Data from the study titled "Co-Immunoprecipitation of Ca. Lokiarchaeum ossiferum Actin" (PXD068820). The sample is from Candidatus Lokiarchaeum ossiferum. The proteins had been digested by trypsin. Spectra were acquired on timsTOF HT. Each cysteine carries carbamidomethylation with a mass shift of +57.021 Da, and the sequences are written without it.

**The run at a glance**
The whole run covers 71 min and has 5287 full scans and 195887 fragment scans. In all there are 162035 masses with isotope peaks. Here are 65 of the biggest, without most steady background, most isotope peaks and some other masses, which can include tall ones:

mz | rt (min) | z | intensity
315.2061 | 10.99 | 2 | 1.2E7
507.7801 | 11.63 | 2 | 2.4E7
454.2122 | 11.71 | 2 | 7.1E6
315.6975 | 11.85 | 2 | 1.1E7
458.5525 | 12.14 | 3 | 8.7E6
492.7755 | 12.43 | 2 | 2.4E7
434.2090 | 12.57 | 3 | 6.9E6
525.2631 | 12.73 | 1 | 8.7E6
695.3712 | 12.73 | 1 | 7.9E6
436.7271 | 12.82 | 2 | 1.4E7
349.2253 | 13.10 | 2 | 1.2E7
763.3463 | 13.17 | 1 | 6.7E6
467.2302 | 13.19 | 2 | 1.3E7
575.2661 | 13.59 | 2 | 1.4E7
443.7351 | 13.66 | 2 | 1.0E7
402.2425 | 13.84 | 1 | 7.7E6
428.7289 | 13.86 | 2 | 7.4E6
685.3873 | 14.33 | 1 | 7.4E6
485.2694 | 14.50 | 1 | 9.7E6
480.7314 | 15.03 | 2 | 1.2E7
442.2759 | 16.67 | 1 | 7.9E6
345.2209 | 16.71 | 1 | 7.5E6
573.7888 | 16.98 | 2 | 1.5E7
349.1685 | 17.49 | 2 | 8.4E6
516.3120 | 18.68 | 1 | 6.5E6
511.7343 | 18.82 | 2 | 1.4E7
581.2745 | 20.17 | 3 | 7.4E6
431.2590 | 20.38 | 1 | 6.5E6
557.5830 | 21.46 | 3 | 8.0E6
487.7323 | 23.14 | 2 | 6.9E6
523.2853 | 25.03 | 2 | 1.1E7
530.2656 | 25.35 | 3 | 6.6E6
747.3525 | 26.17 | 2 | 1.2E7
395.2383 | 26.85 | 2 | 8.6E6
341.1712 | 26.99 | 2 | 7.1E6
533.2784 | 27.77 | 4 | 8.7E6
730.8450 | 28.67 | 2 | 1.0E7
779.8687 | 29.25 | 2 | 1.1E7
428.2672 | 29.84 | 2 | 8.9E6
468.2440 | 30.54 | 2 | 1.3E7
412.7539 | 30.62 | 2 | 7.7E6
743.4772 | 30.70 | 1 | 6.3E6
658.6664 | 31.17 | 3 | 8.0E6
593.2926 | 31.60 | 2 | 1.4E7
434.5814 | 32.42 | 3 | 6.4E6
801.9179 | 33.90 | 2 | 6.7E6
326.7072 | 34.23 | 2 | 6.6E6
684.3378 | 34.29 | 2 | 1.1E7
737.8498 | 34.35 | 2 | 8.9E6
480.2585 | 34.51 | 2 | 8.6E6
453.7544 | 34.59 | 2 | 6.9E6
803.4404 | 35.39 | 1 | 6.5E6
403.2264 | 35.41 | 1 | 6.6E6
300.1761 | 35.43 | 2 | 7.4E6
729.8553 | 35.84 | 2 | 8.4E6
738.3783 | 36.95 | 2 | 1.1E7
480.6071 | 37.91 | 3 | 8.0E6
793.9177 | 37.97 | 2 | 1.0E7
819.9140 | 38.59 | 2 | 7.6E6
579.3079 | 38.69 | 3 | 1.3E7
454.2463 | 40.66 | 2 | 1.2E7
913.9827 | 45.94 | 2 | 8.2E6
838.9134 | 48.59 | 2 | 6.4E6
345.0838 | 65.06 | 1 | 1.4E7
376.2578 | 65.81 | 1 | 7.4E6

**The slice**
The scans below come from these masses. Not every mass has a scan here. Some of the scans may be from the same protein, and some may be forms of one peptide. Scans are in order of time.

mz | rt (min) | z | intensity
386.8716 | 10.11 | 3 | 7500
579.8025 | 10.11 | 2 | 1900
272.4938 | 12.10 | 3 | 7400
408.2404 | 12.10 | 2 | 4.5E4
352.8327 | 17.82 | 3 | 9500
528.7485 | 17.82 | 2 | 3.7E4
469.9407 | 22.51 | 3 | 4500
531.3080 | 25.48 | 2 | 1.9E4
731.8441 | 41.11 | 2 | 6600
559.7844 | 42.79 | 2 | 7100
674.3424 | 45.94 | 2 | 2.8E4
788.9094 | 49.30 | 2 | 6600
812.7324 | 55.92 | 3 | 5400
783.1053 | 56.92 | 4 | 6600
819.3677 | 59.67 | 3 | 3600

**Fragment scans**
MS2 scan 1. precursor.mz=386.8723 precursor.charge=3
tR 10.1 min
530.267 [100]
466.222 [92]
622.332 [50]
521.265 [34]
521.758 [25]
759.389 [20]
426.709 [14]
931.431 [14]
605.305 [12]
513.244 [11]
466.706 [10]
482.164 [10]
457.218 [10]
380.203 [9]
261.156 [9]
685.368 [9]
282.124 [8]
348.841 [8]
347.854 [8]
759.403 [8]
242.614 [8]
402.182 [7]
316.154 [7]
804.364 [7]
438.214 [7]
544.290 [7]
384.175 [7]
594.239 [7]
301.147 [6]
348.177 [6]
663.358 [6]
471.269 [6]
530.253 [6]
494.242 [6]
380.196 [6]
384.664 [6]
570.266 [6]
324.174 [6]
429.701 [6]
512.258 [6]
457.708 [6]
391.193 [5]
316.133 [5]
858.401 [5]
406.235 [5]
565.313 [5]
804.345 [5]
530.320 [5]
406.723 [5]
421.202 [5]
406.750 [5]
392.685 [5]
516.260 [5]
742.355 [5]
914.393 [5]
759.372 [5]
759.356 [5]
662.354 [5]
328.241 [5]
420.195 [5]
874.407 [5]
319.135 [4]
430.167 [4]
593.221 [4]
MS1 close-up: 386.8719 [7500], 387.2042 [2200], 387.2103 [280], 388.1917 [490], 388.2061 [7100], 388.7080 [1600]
Peak assignments: 565.31 y(4), 622.33 y(5), 759.39 y(6), 380.20 y(6)^2, 874.41 y(7), 931.43 y(8), 466.22 y(8)^2, 530.27 y(9)^2, 605.31 y(5)-17, 742.36 y(6)-17, 457.22 y(8)-18^2, 457.71 y(8)-17^2, 521.27 y(9)-18^2, 521.76 y(9)-17^2
Ranked matches:
1. VKGDHGDRFK (confidence 0.99)
From: pyruvate, phosphate dikinase (NEF87_001511, A0ABY6HRP1)

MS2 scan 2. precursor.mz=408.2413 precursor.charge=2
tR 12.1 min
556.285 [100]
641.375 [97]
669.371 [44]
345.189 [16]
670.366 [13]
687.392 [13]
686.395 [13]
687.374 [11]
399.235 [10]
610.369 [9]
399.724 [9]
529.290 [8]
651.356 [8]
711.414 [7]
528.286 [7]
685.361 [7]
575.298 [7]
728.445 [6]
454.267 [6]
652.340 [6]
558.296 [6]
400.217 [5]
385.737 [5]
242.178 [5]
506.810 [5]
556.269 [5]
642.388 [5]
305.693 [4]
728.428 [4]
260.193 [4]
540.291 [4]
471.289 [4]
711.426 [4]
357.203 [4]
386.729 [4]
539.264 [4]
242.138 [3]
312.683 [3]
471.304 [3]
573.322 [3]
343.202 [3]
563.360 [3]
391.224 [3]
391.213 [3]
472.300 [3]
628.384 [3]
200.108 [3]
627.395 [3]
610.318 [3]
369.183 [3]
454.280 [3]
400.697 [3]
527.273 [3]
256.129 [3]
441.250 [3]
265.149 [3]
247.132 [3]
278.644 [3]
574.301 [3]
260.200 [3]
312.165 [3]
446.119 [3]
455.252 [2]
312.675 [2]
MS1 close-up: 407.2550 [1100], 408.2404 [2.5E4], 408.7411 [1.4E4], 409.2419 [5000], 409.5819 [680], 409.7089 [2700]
Peak assignments: 260.20 y(2), 471.29 y(4), 627.40 y(5), 728.45 y(6), 345.19 b(3), 556.29 b(5), 278.64 b(5)^2, 669.37 b(6), 454.27 y(4)-17, 610.37 y(5)-17, 305.69 y(5)-17^2, 711.41 y(6)-17, 539.26 b(5)-17, 651.36 b(6)-18, 652.34 b(6)-17, 641.38 a(6), 399.24 parent-18^2, 399.72 parent-17^2
Ranked matches:
1. STRPNLK (confidence 0.95)
From: pyruvate, phosphate dikinase (NEF87_001511, A0ABY6HRP1)

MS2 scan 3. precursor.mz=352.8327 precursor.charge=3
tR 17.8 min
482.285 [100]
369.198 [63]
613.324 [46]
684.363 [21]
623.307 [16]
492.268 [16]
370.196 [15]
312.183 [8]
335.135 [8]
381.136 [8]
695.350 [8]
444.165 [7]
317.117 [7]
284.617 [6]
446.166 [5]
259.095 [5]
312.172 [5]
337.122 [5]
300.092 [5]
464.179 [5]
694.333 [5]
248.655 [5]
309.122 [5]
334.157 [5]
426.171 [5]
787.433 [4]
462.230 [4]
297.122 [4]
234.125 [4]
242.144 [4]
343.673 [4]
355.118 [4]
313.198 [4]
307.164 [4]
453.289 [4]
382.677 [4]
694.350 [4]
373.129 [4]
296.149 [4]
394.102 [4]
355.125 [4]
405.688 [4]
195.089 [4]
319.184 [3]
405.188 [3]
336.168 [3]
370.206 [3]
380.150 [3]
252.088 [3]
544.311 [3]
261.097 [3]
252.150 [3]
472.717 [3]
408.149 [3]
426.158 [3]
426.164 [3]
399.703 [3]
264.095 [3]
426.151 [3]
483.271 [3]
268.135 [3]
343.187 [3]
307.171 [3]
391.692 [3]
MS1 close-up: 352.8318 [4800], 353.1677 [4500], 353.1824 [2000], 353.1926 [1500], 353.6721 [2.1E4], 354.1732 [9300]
Peak assignments: 312.18 y(2), 369.20 y(3), 482.29 y(4), 613.32 y(5), 307.16 y(5)^2, 684.36 y(6), 399.70 y(7)^2, 259.10 b(2), 373.13 b(3), 444.17 b(4), 355.13 b(3)-18, 426.16 b(4)-18, 195.09 GH internal, 446.17 ENAM internal
Ranked matches:
1. EENAMLGHR (confidence 0.99)
From: pyruvate, phosphate dikinase (NEF87_001511, A0ABY6HRP1)

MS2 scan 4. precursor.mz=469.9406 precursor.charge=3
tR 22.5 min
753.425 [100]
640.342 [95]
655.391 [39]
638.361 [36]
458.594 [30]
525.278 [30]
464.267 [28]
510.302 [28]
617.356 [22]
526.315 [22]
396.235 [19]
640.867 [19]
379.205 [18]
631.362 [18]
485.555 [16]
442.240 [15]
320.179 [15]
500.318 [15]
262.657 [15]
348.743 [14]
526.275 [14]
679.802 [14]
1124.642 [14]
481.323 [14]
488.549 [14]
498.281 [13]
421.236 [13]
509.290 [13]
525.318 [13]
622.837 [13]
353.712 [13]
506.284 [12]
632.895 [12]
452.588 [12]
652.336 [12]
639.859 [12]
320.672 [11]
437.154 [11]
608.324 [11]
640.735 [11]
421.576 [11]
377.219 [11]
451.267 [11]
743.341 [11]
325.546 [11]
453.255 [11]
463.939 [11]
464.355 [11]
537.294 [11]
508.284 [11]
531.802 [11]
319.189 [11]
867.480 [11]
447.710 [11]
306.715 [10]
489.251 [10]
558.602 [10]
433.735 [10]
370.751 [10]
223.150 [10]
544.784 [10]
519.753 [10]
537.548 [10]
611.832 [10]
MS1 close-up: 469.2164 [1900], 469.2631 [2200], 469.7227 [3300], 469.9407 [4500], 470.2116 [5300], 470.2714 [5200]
Peak assignments: 525.32 y(4), 640.34 y(5), 320.67 y(5)^2, 753.43 y(6), 377.22 y(6)^2, 655.39 b(5), 506.28 b(8)^2, 1124.64 b(9), 631.36 b(10)^2, 508.28 y(4)-17, 396.24 b(3)-18, 510.30 b(4)-17, 638.36 b(5)-17, 319.19 b(5)-18^2, 433.74 b(7)-17^2, 622.84 b(10)-17^2, 463.94 parent-18^3, 464.27 parent-17^3
Ranked matches:
1. KREIQLDQLHK (confidence 0.99)
From: Butyrate:acetyl-CoA coenzyme A-transferase (NEF87_002049, A0ABY6HTJ0)

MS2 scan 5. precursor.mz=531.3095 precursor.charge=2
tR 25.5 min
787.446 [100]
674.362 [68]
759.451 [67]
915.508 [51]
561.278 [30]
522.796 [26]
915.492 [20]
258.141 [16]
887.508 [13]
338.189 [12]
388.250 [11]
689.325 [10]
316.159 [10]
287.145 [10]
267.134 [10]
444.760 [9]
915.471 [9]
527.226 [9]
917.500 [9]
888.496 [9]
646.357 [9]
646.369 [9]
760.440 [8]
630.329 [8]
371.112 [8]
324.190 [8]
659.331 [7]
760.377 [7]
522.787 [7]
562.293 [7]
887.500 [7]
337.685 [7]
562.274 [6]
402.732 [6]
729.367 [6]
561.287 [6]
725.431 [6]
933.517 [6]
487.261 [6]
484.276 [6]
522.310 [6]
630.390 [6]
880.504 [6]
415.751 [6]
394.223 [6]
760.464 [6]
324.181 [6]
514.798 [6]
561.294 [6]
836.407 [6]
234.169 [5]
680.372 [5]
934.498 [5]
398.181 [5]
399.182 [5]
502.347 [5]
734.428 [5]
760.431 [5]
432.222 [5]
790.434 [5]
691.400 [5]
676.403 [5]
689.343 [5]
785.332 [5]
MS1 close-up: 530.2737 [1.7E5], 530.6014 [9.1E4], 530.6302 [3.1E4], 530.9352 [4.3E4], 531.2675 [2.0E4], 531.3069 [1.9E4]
Peak assignments: 388.25 y(3), 630.39 y(5), 561.28 b(4), 674.36 b(5), 337.69 b(5)^2, 787.45 b(6), 394.22 b(6)^2, 915.51 b(7), 258.14 y(2)-17, 287.15 b(2)-17, 646.37 a(5), 759.45 a(6), 887.51 a(7), 522.31 parent-18^2, 522.80 parent-17^2, 484.28 QELL internal
Ranked matches:
1. FRQELLQK (confidence 0.80)
From: Butyrate:acetyl-CoA coenzyme A-transferase (NEF87_002049, A0ABY6HTJ0), if the peptide is right

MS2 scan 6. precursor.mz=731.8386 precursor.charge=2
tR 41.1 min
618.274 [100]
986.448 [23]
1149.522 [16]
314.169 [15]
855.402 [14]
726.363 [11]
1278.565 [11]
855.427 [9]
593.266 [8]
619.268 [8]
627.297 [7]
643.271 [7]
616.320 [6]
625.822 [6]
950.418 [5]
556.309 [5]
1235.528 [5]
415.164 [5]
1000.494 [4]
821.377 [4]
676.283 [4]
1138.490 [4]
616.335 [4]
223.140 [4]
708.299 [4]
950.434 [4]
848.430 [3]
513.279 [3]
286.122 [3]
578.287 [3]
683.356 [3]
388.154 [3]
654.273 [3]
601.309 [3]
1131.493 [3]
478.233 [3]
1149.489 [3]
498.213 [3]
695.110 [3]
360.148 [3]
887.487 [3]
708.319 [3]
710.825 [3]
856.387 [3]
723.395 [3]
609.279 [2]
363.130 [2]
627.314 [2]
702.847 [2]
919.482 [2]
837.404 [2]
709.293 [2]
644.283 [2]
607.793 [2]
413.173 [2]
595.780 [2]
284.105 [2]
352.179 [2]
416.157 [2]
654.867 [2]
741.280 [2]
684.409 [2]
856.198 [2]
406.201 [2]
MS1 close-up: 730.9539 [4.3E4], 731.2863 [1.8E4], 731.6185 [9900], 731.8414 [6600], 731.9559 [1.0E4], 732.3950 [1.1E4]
Peak assignments: 627.30 y(5), 726.36 y(6), 855.40 y(7), 986.45 y(8), 1149.52 y(9), 1278.57 y(10), 314.17 b(3), 609.28 y(5)-18, 837.40 y(7)-18, 1131.49 y(9)-18
Ranked matches:
1. ALEYMEVDTYTK (confidence 0.99)
From: GTP-binding protein (NEF87_001997, A0ABY6HTL1)

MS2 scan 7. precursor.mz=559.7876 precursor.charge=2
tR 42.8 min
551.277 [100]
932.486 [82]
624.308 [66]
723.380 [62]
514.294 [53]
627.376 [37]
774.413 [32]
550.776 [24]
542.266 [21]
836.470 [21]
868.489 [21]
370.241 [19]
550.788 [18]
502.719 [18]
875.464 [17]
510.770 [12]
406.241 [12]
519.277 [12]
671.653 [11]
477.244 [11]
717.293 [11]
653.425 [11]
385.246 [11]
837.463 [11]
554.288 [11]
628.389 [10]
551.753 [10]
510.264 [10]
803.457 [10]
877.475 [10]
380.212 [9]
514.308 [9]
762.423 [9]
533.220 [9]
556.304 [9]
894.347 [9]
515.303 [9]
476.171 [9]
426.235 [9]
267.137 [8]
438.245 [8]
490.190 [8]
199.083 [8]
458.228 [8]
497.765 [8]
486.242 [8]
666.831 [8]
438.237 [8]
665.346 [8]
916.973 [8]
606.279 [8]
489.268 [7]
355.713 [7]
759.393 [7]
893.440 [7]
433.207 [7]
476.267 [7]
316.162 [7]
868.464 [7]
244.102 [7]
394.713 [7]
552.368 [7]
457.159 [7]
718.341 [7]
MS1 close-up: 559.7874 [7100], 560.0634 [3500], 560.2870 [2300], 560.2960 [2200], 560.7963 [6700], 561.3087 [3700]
Peak assignments: 514.29 y(4), 627.38 y(5), 774.41 y(6), 875.46 y(7), 438.24 y(7)^2, 932.49 y(8), 868.49 y(8)-64, 458.23 y(8)-17^2, 550.78 parent-18^2, 551.28 parent-17^2
Ranked matches:
1. WGTM[Oxidation]IEIPR (confidence 0.99)
From: pyruvate, phosphate dikinase (NEF87_001511, A0ABY6HRP1)

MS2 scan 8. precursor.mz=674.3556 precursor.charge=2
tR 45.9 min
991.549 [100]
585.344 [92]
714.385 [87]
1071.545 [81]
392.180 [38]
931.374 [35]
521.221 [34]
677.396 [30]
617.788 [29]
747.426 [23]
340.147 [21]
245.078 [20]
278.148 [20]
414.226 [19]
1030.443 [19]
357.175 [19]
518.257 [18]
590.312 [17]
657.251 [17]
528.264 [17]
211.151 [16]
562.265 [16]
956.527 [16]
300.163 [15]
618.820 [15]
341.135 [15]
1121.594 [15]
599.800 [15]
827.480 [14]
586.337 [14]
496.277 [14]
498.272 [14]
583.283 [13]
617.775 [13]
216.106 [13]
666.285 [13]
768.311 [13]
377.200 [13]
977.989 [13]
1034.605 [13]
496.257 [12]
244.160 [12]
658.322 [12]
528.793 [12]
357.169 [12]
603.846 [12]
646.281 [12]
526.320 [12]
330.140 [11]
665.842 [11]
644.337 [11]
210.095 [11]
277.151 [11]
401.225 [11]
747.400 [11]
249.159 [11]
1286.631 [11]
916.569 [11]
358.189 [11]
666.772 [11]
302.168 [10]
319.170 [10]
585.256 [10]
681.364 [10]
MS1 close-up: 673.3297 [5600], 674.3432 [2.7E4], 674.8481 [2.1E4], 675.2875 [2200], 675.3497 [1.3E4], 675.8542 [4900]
Peak assignments: 377.20 y(3), 747.43 y(7), 991.55 y(9), 496.28 y(9)^2, 357.18 b(3), 340.15 b(3)-17, 583.28 b(5)-18, 665.84 parent-17^2
Ranked matches:
1. INEPFASIVTEK (confidence 0.30)
From: GTP-binding protein (NEF87_001997, A0ABY6HTL1), if the peptide is right

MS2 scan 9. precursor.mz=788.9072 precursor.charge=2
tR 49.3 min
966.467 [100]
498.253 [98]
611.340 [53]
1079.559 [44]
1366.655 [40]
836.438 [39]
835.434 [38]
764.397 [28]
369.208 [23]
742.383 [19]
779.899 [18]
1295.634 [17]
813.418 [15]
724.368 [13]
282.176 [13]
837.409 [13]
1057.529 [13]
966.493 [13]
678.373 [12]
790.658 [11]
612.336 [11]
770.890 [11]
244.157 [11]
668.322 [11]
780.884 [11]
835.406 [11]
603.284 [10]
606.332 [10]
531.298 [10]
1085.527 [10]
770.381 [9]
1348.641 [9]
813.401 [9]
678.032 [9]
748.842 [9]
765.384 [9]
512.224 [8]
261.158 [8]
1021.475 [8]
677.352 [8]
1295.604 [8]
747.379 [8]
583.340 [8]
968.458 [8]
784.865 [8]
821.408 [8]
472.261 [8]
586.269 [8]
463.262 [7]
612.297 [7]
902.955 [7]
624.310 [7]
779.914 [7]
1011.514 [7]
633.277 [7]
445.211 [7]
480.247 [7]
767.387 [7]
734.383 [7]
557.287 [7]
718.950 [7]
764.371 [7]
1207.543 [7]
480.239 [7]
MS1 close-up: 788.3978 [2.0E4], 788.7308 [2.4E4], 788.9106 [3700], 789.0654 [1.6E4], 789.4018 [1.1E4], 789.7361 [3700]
Peak assignments: 606.33 y(5), 677.35 y(6), 764.40 y(7), 835.43 y(8), 966.47 y(9), 1079.56 y(10), 1295.63 y(12), 1366.66 y(13), 282.18 b(3), 369.21 b(4), 498.25 b(5), 611.34 b(6), 742.38 b(7), 813.42 b(8), 1085.53 b(11), 747.38 y(7)-17, 1348.64 y(13)-18, 480.25 b(5)-18, 724.37 b(7)-18, 1057.53 a(11), 779.90 parent-18^2, 445.21 EIMA internal, 836.44 y(8) 13C
Ranked matches:
1. PLASEIMASANFTPK (confidence 0.99)
From: pyruvate, phosphate dikinase (NEF87_001511, A0ABY6HRP1)

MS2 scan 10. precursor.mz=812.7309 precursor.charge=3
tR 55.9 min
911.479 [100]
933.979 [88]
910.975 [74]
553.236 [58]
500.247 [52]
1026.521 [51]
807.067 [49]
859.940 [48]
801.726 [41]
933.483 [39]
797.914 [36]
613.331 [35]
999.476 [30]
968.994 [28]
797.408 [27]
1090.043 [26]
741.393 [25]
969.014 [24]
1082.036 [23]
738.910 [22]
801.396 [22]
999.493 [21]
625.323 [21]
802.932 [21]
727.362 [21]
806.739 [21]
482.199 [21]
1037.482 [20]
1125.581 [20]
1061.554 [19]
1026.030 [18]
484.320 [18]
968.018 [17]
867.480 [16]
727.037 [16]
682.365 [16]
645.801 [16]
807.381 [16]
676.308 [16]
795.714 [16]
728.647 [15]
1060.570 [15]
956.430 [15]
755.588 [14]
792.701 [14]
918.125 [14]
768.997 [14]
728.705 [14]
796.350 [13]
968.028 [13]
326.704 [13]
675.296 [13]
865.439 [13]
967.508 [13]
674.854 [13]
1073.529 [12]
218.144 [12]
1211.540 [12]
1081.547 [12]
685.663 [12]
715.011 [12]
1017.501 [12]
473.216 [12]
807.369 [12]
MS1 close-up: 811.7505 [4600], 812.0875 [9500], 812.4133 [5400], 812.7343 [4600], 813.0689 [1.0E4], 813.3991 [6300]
Peak assignments: 675.30 y(5), 999.49 y(8), 500.25 y(8)^2, 625.32 y(10)^2, 802.93 y(13)^2, 859.94 y(14)^2, 933.48 y(15)^2, 968.99 y(16)^2, 1026.03 y(17)^2, 1090.04 y(18)^2, 727.04 y(18)^3, 1017.50 y(17)-17^2, 1081.55 y(18)-17^2, 482.20 b(4)-18, 553.24 b(5)-18, 806.74 parent-18^3, 807.07 parent-17^3
Ranked matches:
1. EQQNAFNEILHLPNLNEEQR (confidence 0.40)

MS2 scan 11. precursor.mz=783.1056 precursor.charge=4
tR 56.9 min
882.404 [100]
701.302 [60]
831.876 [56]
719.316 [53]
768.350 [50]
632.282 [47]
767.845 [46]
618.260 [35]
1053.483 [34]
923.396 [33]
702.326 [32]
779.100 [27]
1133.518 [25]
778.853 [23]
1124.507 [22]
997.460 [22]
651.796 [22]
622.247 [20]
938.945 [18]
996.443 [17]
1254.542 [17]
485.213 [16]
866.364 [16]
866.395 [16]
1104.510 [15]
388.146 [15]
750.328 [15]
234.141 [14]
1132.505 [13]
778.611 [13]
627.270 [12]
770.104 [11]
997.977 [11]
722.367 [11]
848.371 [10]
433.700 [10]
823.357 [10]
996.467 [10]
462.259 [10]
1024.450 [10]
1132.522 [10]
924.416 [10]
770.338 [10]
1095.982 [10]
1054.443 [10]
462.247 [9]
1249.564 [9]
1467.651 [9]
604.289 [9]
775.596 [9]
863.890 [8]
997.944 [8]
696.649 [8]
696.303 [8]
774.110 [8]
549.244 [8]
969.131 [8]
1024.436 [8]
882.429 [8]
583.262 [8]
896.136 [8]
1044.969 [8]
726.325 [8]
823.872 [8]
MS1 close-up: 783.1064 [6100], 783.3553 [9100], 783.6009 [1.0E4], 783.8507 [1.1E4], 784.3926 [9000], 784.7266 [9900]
Peak assignments: 234.14 y(2), 462.26 y(4), 651.80 y(11)^2, 702.33 y(12)^2, 767.85 y(13)^2, 831.88 y(14)^2, 882.40 y(15)^2, 938.95 y(16)^2, 996.44 y(17)^2, 1053.48 y(18)^2, 1132.51 y(20)^2, 1249.56 y(22)^2, 485.21 b(4), 632.28 b(5), 719.32 b(6), 866.40 b(7), 433.70 b(7)^2, 923.40 b(8), 1024.45 b(9), 627.27 b(11)^2, 1467.65 b(13), 863.89 b(15)^2, 823.36 y(14)-17^2, 1044.97 y(18)-17^2, 701.30 b(6)-18, 848.37 b(7)-18, 618.26 b(11)-18^2, 604.29 a(5), 778.61 parent-18^4, 778.85 parent-17^4, 388.15 GTND internal, 768.35 y(13)^2 13C, 779.10 parent-17^4 13C
Ranked matches:
1. HAEFFSFGTNDLTQMTYGFSRDDVESK (confidence 0.99)
From: pyruvate, phosphate dikinase (NEF87_001511, A0ABY6HRP1)

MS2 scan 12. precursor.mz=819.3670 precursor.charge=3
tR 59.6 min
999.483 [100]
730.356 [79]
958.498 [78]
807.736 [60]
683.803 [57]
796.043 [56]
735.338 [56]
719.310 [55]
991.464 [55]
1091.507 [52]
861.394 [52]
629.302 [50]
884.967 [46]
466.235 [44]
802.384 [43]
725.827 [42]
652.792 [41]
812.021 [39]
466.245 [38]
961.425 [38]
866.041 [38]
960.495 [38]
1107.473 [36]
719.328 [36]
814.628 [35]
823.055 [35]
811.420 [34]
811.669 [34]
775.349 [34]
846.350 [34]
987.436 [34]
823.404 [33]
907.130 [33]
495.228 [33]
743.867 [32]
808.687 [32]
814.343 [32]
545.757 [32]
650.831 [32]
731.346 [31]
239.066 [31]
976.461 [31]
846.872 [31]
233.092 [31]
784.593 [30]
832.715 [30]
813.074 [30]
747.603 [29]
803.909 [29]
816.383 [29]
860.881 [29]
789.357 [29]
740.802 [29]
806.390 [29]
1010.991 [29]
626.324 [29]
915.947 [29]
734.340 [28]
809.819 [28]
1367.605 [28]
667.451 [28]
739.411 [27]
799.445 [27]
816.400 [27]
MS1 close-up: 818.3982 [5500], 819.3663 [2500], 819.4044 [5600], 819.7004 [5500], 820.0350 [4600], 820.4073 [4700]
Compared with scan 11, the neutral mass is about 673.31 Da lighter. The peaks in common include that scan's b(6). Moved by the same mass, divided by the ion's charge: that scan's y(14)^2 to 495.23 (y(8)^2 here), y(15)^2 to 545.76 (y(9)^2 here).
Peak assignments: 466.25 y(4), 629.30 y(5), 730.36 y(6), 861.39 y(7), 495.23 y(8)^2, 545.76 y(9)^2, 719.31 b(6), 683.80 b(12)^2, 734.34 b(13)^2, 860.88 y(15)-17^2, 725.83 b(13)-17^2, 789.36 b(14)-18^2, 987.44 b(17)-17^2
Ranked matches:
1. HAEFFSFGTNDLTQMTYGFSR (confidence 0.90)
From: pyruvate, phosphate dikinase (NEF87_001511, A0ABY6HRP1)

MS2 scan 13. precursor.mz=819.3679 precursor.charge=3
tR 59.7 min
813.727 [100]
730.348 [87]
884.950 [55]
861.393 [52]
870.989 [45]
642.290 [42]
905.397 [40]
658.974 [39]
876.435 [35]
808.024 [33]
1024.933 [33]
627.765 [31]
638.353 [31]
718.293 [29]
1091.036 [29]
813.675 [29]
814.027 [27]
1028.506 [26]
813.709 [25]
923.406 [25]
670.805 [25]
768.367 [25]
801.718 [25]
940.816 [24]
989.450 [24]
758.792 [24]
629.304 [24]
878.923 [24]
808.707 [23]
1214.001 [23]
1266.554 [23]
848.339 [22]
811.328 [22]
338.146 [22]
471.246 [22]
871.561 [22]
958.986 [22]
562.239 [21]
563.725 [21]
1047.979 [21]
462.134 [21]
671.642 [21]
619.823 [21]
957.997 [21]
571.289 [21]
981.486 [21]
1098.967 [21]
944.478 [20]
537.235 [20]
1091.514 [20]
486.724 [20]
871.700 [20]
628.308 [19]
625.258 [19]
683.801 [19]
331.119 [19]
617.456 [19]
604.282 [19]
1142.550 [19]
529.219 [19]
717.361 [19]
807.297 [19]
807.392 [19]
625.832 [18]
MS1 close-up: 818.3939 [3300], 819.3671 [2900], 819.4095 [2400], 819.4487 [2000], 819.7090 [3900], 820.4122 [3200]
Same precursor as scan 12 and at about the same time. The peaks in common include that scan's b(12)^2, y(5), y(6) and y(7).
Peak assignments: 629.30 y(5), 730.35 y(6), 861.39 y(7), 989.45 y(8), 338.15 b(3), 923.41 b(8), 683.80 b(12)^2, 537.24 y(9)-17^2, 905.40 b(8)-18
Ranked matches:
1. HAEFFSFGTNDLTQMTYGFSR (confidence 0.90)
From: pyruvate, phosphate dikinase (NEF87_001511, A0ABY6HRP1)

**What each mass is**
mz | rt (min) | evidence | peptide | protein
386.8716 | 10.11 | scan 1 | VKGDHGDRFK | pyruvate, phosphate dikinase (A0ABY6HRP1)
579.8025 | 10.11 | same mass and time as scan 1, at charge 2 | VKGDHGDRFK | pyruvate, phosphate dikinase (A0ABY6HRP1)
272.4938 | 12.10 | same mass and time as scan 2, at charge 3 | STRPNLK | pyruvate, phosphate dikinase (A0ABY6HRP1)
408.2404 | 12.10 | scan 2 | STRPNLK | pyruvate, phosphate dikinase (A0ABY6HRP1)
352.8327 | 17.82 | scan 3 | EENAMLGHR | pyruvate, phosphate dikinase (A0ABY6HRP1)
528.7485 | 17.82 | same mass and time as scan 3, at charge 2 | EENAMLGHR | pyruvate, phosphate dikinase (A0ABY6HRP1)
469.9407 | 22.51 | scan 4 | KREIQLDQLHK | Butyrate:acetyl-CoA coenzyme A-transferase (A0ABY6HTJ0)
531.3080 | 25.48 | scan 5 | FRQELLQK (uncertain) | Butyrate:acetyl-CoA coenzyme A-transferase (A0ABY6HTJ0), if the peptide is right
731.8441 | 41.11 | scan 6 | ALEYMEVDTYTK | GTP-binding protein (A0ABY6HTL1)
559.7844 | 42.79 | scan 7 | WGTM[Oxidation]IEIPR | pyruvate, phosphate dikinase (A0ABY6HRP1)
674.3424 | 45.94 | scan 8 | INEPFASIVTEK (only a guess) | GTP-binding protein (A0ABY6HTL1), if the peptide is right
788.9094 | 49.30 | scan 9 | PLASEIMASANFTPK | pyruvate, phosphate dikinase (A0ABY6HRP1)
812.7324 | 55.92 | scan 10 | EQQNAFNEILHLPNLNEEQR (only a guess) | -
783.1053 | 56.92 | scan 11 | HAEFFSFGTNDLTQMTYGFSRDDVESK | pyruvate, phosphate dikinase (A0ABY6HRP1)
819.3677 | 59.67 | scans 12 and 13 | HAEFFSFGTNDLTQMTYGFSR | pyruvate, phosphate dikinase (A0ABY6HRP1)

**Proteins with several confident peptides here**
- Scans 1, 2, 3, 7, 9, 11, 12 and 13: 7 peptides of pyruvate, phosphate dikinase (NEF87_001511, A0ABY6HRP1). These scans cover residues 645-654, 668-676, 733-747, 752-760, 771-797 and 837-843 of its 894 residues.